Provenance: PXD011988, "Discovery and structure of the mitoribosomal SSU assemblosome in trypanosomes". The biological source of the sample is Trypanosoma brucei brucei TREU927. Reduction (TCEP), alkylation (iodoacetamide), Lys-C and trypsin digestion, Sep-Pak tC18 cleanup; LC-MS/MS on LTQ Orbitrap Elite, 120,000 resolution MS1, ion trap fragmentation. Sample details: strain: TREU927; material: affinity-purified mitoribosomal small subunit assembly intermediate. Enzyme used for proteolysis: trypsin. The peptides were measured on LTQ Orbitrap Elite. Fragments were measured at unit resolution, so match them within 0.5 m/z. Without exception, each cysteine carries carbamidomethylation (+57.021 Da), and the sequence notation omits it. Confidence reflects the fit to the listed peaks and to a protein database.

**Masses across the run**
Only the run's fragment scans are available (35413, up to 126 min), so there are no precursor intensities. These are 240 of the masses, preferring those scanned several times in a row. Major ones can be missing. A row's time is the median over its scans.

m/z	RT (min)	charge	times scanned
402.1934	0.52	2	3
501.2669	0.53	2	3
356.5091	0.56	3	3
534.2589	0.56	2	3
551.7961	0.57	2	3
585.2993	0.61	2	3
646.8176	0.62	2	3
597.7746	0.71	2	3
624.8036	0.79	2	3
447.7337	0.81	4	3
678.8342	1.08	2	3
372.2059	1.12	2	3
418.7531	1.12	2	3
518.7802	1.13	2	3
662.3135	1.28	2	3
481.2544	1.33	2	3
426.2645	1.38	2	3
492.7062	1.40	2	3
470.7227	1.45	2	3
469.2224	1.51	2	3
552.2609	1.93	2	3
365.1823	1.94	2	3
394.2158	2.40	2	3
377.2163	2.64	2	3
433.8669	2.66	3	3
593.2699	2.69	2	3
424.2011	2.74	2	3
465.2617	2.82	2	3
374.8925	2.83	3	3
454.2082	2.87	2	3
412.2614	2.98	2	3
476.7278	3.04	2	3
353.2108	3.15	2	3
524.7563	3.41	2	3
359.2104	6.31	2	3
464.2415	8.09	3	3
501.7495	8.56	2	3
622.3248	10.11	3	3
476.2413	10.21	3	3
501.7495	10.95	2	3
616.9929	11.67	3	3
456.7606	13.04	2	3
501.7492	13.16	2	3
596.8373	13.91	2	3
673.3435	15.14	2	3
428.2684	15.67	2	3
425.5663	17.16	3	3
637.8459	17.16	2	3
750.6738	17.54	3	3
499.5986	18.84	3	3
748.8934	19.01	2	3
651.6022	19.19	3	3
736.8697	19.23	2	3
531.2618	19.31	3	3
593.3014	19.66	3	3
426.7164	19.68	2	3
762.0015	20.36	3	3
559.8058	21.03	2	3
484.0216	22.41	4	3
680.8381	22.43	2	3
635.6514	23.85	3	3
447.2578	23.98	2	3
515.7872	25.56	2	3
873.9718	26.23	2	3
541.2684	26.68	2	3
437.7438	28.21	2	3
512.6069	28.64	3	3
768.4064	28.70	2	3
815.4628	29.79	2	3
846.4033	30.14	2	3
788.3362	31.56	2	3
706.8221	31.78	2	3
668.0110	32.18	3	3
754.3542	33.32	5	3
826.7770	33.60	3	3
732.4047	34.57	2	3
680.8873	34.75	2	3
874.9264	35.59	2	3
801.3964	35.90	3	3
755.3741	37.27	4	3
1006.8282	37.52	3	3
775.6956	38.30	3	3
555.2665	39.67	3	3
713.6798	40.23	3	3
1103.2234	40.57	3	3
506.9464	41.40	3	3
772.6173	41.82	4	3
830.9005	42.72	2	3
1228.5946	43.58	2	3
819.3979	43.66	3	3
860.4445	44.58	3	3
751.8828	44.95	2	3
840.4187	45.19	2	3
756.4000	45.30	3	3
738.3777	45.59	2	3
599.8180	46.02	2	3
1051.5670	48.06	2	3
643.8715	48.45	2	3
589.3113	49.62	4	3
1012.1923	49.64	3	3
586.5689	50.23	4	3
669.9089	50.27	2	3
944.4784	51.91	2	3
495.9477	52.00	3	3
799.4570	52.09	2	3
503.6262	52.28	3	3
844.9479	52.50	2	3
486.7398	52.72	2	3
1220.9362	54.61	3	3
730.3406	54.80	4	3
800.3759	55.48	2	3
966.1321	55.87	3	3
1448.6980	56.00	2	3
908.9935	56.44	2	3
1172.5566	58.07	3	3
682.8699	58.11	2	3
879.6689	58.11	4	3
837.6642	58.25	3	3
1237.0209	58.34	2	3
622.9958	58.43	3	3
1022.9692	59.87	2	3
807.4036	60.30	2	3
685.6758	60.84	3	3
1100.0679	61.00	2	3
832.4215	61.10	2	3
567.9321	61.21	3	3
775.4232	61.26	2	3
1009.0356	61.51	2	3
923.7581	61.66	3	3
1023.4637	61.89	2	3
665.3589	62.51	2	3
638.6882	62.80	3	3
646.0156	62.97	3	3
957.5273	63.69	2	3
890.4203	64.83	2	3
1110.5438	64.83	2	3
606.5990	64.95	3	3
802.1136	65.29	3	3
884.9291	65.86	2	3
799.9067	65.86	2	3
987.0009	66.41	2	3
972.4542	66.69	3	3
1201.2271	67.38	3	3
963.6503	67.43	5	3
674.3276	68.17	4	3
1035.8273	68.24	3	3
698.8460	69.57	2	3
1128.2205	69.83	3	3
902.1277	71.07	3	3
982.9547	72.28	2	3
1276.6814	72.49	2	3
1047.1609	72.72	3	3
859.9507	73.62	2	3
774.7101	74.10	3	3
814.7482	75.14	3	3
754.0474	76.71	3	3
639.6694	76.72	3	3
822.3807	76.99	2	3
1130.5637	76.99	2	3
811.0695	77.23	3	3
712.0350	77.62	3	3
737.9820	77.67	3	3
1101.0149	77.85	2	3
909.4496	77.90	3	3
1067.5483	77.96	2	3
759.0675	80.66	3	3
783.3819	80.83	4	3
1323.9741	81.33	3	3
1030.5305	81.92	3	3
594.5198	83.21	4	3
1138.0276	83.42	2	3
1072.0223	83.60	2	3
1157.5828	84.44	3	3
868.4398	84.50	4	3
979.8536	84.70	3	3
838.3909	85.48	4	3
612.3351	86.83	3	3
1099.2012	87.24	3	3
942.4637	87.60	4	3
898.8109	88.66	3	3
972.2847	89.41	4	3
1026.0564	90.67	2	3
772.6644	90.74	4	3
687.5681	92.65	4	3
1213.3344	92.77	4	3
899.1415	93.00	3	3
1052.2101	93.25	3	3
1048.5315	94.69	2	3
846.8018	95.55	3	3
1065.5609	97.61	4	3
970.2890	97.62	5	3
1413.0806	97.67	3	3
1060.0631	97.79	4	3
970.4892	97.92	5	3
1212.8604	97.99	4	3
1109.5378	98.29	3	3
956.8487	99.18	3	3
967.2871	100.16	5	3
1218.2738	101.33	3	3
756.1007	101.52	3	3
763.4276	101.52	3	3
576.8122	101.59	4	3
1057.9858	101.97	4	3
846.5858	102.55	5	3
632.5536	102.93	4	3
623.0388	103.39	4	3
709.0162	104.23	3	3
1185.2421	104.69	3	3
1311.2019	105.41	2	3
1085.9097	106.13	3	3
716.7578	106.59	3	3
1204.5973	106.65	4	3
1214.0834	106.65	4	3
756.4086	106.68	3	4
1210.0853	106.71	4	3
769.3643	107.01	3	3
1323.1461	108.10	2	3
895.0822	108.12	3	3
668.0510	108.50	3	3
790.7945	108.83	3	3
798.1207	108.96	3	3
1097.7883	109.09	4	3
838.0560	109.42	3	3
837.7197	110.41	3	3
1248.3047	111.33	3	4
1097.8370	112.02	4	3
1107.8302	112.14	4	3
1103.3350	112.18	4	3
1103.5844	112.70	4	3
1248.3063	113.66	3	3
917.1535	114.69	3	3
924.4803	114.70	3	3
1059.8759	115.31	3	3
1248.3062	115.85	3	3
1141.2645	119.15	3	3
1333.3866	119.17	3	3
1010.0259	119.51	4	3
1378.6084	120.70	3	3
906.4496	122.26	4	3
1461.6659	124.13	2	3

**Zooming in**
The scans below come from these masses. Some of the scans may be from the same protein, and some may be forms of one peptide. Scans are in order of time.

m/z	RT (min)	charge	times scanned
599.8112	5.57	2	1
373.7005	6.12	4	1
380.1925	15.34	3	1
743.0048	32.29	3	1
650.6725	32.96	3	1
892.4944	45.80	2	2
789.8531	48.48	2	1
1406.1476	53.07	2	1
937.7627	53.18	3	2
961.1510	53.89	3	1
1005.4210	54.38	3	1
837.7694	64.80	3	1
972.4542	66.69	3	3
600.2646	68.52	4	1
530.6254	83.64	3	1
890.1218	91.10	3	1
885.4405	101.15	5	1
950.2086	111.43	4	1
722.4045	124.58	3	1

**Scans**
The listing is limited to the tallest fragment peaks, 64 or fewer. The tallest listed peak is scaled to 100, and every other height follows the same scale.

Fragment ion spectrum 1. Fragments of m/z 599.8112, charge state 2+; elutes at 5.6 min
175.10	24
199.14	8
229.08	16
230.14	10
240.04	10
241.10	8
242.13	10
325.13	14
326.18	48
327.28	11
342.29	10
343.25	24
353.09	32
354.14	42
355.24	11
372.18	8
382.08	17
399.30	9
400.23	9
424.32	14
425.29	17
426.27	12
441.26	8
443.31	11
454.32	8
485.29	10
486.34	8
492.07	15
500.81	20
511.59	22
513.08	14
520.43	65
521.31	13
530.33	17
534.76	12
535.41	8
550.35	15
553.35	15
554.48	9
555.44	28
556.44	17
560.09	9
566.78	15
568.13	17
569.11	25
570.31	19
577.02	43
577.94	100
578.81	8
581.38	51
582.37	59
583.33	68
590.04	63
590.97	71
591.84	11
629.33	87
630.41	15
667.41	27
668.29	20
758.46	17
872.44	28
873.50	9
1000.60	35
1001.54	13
Sequence: VVGANEPNTAAR (almost certain, 99%)
From: Endonuclease/exonuclease/phosphatase domain-containing protein (Tb09.160.2280, Q38FG5)
Assignments: y1+ +R 175.10; y6+ 629.33; y7+ +E 758.46; y8+ +N 872.44; y10+ +GA 1000.60; y10++ 500.81; y11++ +V 550.35; b2+ +VV 199.14; b5+ +GAN 441.26; b7+ +EP 667.41; y4-H2O+ 400.23; b5-NH3+ 424.32; b6-NH3+ 553.35; prec-H2O++ 590.97; y6+ isotope 630.41; y8+ isotope 873.50; y10+ isotope 1001.54

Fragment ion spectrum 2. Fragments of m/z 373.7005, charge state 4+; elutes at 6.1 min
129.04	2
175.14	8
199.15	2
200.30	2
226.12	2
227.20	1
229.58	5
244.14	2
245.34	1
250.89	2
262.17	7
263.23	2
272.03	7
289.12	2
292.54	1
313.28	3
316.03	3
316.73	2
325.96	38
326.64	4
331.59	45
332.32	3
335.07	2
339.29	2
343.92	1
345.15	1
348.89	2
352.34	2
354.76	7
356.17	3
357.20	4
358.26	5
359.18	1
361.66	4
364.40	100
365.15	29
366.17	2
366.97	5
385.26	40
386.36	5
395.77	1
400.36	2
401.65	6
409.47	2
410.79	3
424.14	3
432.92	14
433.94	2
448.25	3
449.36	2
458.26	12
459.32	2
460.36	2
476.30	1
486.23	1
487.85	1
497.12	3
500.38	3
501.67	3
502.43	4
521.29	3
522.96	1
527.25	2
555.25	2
Sequence: LRDDKRPYWSR (almost certain, 99%)
From: Uncharacterized protein (Tb11.02.2250, Q385V2)
Assignments: y1+ +R 175.14; y2+ +S 262.17; y3+ +W 448.25; y6++ +RPY 432.92; y7+++ +K 331.59; b3+ +LRD 385.26; b4+ +D 500.38; a3+ 357.20; b3+ isotope 386.36

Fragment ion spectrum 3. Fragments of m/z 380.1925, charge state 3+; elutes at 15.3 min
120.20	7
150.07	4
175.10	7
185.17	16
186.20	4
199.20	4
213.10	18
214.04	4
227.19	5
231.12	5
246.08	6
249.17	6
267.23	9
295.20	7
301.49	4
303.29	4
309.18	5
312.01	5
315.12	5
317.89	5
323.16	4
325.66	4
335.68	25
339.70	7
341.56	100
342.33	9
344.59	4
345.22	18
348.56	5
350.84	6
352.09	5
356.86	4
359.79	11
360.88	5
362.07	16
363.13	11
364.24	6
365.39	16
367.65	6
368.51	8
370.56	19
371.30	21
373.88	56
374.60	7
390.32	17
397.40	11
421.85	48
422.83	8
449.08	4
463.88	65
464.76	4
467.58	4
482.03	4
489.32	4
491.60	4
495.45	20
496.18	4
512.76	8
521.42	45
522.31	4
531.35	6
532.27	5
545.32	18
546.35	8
Sequence: unassigned

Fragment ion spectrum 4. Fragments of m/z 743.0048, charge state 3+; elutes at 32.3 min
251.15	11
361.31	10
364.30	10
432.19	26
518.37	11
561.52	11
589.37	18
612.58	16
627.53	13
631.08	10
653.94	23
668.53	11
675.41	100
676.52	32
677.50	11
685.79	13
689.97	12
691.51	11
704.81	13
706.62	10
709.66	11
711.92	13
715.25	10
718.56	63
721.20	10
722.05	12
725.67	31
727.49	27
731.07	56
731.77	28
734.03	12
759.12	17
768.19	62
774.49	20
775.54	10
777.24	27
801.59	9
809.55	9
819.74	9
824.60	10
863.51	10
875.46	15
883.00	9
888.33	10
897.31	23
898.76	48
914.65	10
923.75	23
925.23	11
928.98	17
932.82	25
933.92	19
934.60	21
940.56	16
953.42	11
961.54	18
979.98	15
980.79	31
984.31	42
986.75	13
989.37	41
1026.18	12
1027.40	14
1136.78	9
Sequence: SYLADVDKDESETVNEAGER (almost certain, 99%)
From: Uncharacterized protein (Tb07.28B13.860, Q57WE2)
Assignments: y3+ +GER 361.31; y4+ +A 432.19; y5+ +E 561.52; y6+ +N 675.41; y7+ +V 774.49; y8+ +T 875.46; y16++ 897.31; y17++ +A 932.82; y18++ +L 989.37; b2+ +SY 251.15; b3+ +L 364.30; b10+ 1136.78; b11++ +S 612.58; b13++ +ET 727.49; b14++ +V 777.24; b16++ +NE 898.76; b19++ +AGE 1027.40; b13-H2O++ 718.56; b14-H2O++ 768.19; y6+ isotope 676.52; y7+ isotope 775.54

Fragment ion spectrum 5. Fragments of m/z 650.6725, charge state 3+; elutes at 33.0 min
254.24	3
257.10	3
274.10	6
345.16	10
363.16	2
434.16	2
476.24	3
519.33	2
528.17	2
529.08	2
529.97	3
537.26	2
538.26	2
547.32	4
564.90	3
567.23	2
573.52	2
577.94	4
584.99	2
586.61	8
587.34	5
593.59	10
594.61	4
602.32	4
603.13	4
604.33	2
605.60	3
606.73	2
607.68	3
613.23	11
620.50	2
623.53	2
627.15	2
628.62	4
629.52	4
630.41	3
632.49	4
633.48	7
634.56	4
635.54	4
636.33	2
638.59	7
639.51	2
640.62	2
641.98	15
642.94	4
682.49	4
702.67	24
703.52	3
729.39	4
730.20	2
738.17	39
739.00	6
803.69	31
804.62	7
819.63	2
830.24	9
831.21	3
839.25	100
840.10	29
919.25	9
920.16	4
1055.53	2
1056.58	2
Sequence: ICAMATVQQQHPLSLPR (almost certain, 99%)
From: SET domain-containing protein (Tb07.10C21.380, Q582H7)
Assignments: y6+ 682.49; y9++ +QQH 538.26; y10++ +Q 602.32; y12++ +TV 702.67; y13++ +A 738.17; y14++ +M 803.69; y15++ +A 839.25; y16++ +C 919.25; y16+++ 613.23; b2+ +IC 274.10; b3+ +A 345.16; b4+ +M 476.24; b5+ +A 547.32; y2-H2O+ 254.24; y10-H2O++ 593.59; y15-H2O++ or y15-NH3++ 830.24

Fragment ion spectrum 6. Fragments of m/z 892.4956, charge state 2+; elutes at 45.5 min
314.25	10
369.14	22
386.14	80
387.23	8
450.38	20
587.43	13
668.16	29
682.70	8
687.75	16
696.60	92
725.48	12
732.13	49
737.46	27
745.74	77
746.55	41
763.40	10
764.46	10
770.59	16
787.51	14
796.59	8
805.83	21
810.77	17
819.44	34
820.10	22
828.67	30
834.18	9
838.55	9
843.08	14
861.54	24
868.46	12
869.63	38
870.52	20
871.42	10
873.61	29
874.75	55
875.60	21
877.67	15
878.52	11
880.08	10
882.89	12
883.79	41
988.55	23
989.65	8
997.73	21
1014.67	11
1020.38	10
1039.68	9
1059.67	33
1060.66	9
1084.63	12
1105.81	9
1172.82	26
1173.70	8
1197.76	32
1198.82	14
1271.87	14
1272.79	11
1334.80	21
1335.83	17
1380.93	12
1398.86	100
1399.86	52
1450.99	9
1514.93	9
Sequence: VPSGTAVLADQPFVVQR (highly likely, 90%)
From: SET domain-containing protein (Tb07.10C21.380, Q582H7)
Assignments: y6+ 745.74; y7+ +Q 873.61; y8+ +D 988.55; y9+ +A 1059.67; y10+ +L 1172.82; y11+ +V 1271.87; y16++ 843.08; b8+ 725.48; b9+ +A 796.59; b11+ +DQ 1039.68; prec-H2O++ 883.79; y6+ isotope 746.55; y8+ isotope 989.65; y9+ isotope 1060.66; y10+ isotope 1173.70; y11+ isotope 1272.79

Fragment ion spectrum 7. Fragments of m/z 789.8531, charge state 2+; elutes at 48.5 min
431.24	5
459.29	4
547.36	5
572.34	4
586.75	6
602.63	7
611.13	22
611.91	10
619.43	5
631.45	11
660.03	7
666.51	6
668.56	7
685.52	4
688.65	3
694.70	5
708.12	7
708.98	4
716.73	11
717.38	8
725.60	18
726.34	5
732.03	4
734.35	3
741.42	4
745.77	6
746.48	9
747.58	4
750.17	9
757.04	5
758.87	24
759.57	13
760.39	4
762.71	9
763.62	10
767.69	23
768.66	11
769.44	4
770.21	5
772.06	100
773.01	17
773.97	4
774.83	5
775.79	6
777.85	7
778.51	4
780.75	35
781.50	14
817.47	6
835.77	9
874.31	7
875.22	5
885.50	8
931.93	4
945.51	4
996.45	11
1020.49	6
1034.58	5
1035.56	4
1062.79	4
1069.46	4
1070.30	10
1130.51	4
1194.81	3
Sequence: not identified

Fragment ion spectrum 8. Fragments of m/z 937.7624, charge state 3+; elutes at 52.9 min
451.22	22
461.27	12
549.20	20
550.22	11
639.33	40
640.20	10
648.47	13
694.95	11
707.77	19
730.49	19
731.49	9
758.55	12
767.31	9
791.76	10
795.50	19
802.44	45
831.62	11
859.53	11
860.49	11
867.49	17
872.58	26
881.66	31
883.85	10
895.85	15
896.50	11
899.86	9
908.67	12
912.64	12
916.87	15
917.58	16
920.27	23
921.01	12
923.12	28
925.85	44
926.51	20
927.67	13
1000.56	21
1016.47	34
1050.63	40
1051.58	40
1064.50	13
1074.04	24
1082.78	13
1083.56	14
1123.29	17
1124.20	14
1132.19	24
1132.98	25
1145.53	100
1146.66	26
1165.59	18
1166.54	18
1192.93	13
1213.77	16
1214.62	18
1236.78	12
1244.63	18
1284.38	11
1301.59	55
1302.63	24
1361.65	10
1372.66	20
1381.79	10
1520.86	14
Sequence: HEGETLEANTMFATNDPSAFVSDTVK (highly likely, 90%)
From: Uncharacterized protein (Tb11.02.2250, Q385V2)
Assignments: y5+ 549.20; y6+ +V 648.47; y7+ +F 795.50; y10+ +PSA 1050.63; y11+ +D 1165.59; y23++ 1244.63; b8+ 867.49; b14++ 767.31; b16++ +ND 881.66; b20++ 1082.78; b21++ +V 1132.19; b16-H2O++ 872.58; b17-H2O++ 921.01; b21-H2O++ 1123.29; a6+ 639.33

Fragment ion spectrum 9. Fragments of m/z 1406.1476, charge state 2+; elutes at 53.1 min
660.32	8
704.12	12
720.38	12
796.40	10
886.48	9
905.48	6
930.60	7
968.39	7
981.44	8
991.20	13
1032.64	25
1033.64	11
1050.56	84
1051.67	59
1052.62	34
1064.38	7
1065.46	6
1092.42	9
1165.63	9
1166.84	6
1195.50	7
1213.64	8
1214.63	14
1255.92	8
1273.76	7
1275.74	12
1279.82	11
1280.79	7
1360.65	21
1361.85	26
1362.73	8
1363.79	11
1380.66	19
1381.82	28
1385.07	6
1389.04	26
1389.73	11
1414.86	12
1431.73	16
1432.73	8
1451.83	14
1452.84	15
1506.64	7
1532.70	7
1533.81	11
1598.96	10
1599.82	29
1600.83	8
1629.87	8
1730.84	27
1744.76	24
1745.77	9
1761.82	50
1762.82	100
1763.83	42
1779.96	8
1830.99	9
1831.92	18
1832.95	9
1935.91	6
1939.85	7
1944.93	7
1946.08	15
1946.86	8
Sequence: HEGETLEANTMFATNDPSAFVSDTVK (highly likely, 90%)
From: Uncharacterized protein (Tb11.02.2250, Q385V2)
Assignments: y10+ 1050.56; y11+ +D 1165.63; y12+ +N 1279.82; y13+ +T 1380.66; y14+ +A 1451.83; y15+ +F 1598.96; y17+ +TM 1830.99; y18+ +N 1944.93; b7+ 796.40; b9+ +AN 981.44; b11+ +TM 1213.64; b12+ +F 1360.65; b13+ +A 1431.73; b14+ +T 1532.70; b16+ +ND 1761.82; b18+ +PS 1946.08; y10-H2O+ 1032.64; y13-NH3+ 1363.79; b11-H2O+ 1195.50; b15-NH3+ 1629.87; b16-NH3+ 1744.76; y10+ isotope 1051.67; y12+ isotope 1280.79; b13+ isotope 1432.73; y14+ isotope 1452.84; b16-NH3+ isotope 1745.77

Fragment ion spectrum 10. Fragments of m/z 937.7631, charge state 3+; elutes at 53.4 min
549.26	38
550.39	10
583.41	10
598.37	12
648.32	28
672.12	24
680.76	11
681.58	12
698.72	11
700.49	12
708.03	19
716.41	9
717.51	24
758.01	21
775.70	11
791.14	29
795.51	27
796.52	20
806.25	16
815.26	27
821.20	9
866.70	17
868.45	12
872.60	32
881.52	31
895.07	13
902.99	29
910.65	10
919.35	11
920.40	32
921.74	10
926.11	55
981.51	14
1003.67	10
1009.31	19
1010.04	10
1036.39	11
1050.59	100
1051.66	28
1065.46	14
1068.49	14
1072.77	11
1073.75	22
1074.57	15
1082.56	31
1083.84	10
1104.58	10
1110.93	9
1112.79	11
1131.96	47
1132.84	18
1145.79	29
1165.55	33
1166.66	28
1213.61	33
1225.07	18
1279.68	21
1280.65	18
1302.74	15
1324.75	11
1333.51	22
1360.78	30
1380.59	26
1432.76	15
Same precursor as scan 8. The peaks in common include scan 8's b16++, b21++, y5+, y6+, y7+, y10+ and y11+.
Sequence: HEGETLEANTMFATNDPSAFVSDTVK (almost certain, 99%)
From: Uncharacterized protein (Tb11.02.2250, Q385V2)
Assignments: y5+ 549.26; y6+ +V 648.32; y7+ +F 795.51; y10+ +PSA 1050.59; y11+ +D 1165.55; y11++ 583.41; y12+ +N 1279.68; y13+ +T 1380.59; b9+ 981.51; b11+ +TM 1213.61; b12+ +F 1360.78; b13++ +A 716.41; b16++ +TND 881.52; b19++ +PSA 1009.31; b21++ +FV 1131.96; b25++ 1333.51; b10-NH3+ 1065.46; b14-H2O++ 758.01; b16-H2O++ 872.60; b10+ or b20++ 1082.56; y5+ isotope 550.39; y10+ isotope 1051.66; y11+ isotope 1166.66; y12+ isotope 1280.65

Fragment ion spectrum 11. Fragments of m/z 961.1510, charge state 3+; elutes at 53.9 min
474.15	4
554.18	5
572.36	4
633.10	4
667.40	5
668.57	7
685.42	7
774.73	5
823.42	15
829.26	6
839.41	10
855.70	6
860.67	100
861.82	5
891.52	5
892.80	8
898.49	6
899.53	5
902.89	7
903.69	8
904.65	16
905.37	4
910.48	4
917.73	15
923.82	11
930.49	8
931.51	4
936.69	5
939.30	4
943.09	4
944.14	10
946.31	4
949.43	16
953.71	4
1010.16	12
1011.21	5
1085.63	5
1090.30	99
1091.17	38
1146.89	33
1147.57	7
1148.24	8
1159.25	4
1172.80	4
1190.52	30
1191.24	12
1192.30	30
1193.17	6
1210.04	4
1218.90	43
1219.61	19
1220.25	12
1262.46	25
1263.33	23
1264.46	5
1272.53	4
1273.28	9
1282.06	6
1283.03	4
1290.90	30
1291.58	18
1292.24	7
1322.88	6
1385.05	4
Sequence: IGMGSGSICITQEVLACGRPQATAIYK (almost certain, 99%)
From: Inosine-5'-monophosphate dehydrogenase (P50098)
Assignments: y8+ 891.52; y15++ 839.41; y16++ +Q 902.89; y17++ +T 953.71; y18++ +I 1010.16; y19++ +C 1090.30; y20++ +I 1146.89; y21++ +S 1190.52; y22++ +G 1218.90; y23++ +S 1262.46; y24++ +G 1290.90; y24+++ 860.67; y25+++ +M 904.65; y26+++ +G 923.82; b8-H2O+ 685.42; b18++ or y26-H2O+++ 917.73

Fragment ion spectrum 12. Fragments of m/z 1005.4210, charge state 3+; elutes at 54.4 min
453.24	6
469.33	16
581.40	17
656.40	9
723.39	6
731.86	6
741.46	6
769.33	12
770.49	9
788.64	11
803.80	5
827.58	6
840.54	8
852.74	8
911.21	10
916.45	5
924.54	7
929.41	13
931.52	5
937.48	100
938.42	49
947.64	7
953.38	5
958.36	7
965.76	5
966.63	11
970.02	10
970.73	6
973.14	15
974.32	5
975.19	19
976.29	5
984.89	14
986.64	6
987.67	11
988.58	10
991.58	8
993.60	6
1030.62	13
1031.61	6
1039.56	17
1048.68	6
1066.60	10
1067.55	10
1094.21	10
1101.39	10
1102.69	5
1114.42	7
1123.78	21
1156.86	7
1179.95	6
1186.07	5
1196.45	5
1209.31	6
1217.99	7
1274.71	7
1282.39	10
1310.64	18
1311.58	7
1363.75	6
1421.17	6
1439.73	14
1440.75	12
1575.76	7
Sequence: SHMSNVICGDFNNVEDEEPCVQFMR (almost certain, 99%)
From: Endonuclease/exonuclease/phosphatase domain-containing protein (Tb09.160.2280, Q38FG5)
Assignments: y3+ +FMR 453.24; y4+ +Q 581.40; y6+ +CV 840.54; y7+ +P 937.48; y7++ 469.33; y8+ +E 1066.60; y10+ +DE 1310.64; y11+ +E 1439.73; y18++ 1123.78; b6+ 656.40; b7+ +I 769.33; b8+ +C 929.41; b9+ +G 986.64; b10+ +D 1101.39; b14+ 1575.76; b14++ 788.64; b17++ +EDE 975.19; b18++ +E 1039.56; b18-H2O++ 1030.62; a7+ 741.46; y7+ isotope 938.42; y10+ isotope 1311.58; y11+ isotope 1440.75

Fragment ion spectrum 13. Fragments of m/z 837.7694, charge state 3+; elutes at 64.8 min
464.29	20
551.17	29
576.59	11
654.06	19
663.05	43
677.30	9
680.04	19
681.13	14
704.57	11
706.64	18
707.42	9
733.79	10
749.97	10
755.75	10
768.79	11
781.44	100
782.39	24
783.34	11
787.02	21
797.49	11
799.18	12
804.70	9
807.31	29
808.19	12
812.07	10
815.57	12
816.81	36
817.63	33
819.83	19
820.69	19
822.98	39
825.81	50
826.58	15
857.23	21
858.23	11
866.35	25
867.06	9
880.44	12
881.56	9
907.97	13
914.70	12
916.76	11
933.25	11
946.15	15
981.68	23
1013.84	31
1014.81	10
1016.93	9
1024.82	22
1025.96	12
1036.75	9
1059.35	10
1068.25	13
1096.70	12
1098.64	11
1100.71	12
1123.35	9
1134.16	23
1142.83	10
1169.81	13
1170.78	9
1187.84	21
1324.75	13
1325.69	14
Sequence: NILLHLPLVSSPMDTVTESSMAR (almost certain, 99%)
From: Inosine-5'-monophosphate dehydrogenase (P50098)
Assignments: y4+ 464.29; y7+ +TES 781.44; y8+ +V 880.44; y9+ +T 981.68; y10+ +D 1096.70; y12+ +PM 1324.75; y12++ 663.05; y13++ +S 706.64; y14++ +S 749.97; y21++ 1142.83; b6+ 704.57; b8+ +PL 914.70; b9+ +V 1013.84; b10+ +S 1100.71; b11+ +S 1187.84; b15++ 816.81; b16++ +V 866.35; b17++ +T 916.76; b19++ +ES 1024.82; b20++ +S 1068.25; y5+ or b10++ 551.17; y7+ isotope 782.39; b9+ isotope 1014.81

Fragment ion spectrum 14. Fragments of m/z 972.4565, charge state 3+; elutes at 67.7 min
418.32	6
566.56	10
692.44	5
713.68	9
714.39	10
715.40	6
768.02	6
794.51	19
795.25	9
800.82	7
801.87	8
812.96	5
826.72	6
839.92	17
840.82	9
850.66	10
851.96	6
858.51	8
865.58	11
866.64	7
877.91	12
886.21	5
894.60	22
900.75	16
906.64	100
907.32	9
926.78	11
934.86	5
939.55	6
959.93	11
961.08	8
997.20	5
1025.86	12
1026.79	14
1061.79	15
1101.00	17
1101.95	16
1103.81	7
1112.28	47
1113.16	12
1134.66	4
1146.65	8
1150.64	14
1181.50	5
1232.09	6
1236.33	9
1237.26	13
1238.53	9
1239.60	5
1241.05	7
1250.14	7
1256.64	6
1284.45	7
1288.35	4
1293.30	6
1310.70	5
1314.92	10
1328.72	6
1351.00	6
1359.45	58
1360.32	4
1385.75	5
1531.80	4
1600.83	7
Sequence: not identified

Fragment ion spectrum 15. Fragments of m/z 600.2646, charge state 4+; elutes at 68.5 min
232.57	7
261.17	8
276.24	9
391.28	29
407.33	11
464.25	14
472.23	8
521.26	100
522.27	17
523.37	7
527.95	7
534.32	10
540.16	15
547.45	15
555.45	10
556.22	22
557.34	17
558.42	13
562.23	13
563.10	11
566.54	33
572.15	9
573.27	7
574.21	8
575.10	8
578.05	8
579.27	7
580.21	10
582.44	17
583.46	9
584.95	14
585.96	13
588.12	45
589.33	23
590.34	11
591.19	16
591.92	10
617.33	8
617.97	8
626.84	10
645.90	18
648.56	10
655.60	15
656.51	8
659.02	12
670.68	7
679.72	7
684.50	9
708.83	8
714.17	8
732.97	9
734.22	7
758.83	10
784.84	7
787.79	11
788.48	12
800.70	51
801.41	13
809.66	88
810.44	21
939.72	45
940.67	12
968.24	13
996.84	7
Sequence: no reliable match

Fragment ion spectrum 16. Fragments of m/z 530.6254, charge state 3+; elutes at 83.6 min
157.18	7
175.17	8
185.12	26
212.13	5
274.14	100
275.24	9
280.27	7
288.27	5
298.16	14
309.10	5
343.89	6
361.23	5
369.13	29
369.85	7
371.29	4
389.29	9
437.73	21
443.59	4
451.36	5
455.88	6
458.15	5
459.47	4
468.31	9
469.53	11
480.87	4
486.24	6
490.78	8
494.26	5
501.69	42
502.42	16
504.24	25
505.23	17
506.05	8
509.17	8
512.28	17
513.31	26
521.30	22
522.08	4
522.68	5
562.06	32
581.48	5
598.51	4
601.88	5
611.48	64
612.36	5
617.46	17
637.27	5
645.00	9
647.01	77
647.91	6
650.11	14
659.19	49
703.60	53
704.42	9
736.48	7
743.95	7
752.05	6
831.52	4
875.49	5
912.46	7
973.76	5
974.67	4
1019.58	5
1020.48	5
Sequence: none found

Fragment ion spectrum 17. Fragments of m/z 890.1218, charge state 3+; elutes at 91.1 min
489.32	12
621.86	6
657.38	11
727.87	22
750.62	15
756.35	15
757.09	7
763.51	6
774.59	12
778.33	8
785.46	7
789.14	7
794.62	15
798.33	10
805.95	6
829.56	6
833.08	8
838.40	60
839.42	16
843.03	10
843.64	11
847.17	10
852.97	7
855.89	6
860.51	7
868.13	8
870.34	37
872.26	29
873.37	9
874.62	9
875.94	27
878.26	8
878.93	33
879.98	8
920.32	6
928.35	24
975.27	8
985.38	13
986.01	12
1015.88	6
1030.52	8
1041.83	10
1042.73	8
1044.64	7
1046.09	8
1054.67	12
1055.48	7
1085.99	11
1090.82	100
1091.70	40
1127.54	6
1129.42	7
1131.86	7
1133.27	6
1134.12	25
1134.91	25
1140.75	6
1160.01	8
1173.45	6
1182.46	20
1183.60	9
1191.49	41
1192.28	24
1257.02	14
Sequence: no peptide assigned

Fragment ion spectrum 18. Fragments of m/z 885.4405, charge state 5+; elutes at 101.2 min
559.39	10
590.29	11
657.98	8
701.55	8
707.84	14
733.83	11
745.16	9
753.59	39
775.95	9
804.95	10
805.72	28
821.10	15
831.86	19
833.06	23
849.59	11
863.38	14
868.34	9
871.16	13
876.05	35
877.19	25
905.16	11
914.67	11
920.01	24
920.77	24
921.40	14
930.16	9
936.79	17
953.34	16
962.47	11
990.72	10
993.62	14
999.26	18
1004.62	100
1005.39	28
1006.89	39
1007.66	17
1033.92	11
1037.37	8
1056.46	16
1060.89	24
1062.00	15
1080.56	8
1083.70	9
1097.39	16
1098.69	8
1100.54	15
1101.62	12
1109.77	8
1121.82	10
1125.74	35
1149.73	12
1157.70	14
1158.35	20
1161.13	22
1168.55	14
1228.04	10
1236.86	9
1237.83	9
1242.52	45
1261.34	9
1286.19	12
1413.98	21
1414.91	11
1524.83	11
Sequence: none found

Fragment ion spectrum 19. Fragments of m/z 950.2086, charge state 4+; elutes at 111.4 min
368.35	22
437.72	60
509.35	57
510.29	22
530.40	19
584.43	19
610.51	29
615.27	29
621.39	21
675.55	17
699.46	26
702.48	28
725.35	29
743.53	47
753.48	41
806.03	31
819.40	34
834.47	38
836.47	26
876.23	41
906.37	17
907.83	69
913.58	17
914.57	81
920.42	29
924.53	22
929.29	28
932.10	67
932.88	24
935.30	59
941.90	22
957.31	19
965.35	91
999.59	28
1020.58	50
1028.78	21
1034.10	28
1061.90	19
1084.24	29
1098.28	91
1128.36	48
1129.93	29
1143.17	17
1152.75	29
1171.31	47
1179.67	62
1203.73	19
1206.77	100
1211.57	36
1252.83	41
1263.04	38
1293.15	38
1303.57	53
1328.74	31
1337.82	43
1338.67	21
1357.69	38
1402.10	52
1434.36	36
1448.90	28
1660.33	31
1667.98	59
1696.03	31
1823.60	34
Sequence: no confident match

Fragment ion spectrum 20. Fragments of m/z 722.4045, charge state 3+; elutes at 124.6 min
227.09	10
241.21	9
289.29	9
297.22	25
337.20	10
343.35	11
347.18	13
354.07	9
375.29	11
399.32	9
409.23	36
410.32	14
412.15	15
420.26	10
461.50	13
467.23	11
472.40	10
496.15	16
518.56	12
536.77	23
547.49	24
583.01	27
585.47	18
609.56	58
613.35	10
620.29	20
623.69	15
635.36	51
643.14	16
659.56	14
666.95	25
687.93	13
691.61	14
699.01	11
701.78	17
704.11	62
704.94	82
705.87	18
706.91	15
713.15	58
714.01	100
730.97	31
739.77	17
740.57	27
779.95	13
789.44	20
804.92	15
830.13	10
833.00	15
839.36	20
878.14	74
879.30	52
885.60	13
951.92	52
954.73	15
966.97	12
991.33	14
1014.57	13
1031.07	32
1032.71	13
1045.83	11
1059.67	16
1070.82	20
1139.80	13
Sequence: none found

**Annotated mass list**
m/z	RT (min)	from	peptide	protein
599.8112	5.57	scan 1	VVGANEPNTAAR	Endonuclease/exonuclease/phosphatase domain-containing protein (Q38FG5)
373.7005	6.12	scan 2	LRDDKRPYWSR	Uncharacterized protein (Q385V2)
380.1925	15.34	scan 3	unassigned	-
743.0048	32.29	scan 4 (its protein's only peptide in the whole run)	SYLADVDKDESETVNEAGER	Tb07.28B13.860 (rests on one peptide)
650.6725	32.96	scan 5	ICAMATVQQQHPLSLPR	Tb07.10C21.380
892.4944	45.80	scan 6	VPSGTAVLADQPFVVQR	Tb07.10C21.380
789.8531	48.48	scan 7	unassigned	-
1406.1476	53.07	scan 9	HEGETLEANTMFATNDPSAFVSDTVK	Uncharacterized protein (Q385V2)
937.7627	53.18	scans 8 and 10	HEGETLEANTMFATNDPSAFVSDTVK	Uncharacterized protein (Q385V2)
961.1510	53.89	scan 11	IGMGSGSICITQEVLACGRPQATAIYK	Inosine-5'-monophosphate dehydrogenase (P50098)
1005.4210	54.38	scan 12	SHMSNVICGDFNNVEDEEPCVQFMR	Endonuclease/exonuclease/phosphatase domain-containing protein (Q38FG5)
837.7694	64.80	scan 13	NILLHLPLVSSPMDTVTESSMAR	Inosine-5'-monophosphate dehydrogenase (P50098)
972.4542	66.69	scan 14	unassigned	-
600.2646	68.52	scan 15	unassigned	-
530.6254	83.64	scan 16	unassigned	-
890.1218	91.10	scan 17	unassigned	-
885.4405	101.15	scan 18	unassigned	-
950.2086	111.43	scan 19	unassigned	-
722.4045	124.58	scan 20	unassigned	-

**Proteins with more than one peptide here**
- Scans 1 and 12: 2 peptides of Endonuclease/exonuclease/phosphatase domain-containing protein (Tb09.160.2280, Q38FG5). These scans cover residues 313-337 and 429-440 of its 531 residues.
- Scans 2, 8, 9 and 10: 2 peptides of Uncharacterized protein (Tb11.02.2250, Q385V2). These scans cover residues 1462-1498 of its 1522 residues.
- Scans 5 and 6: 2 peptides of SET domain-containing protein (Tb07.10C21.380, Q582H7). These scans cover residues 170-186 and 277-293 of its 429 residues.
- Scans 11 and 13: 2 peptides of Inosine-5'-monophosphate dehydrogenase (P50098). These scans cover residues 54-76 and 317-343 of its 512 residues.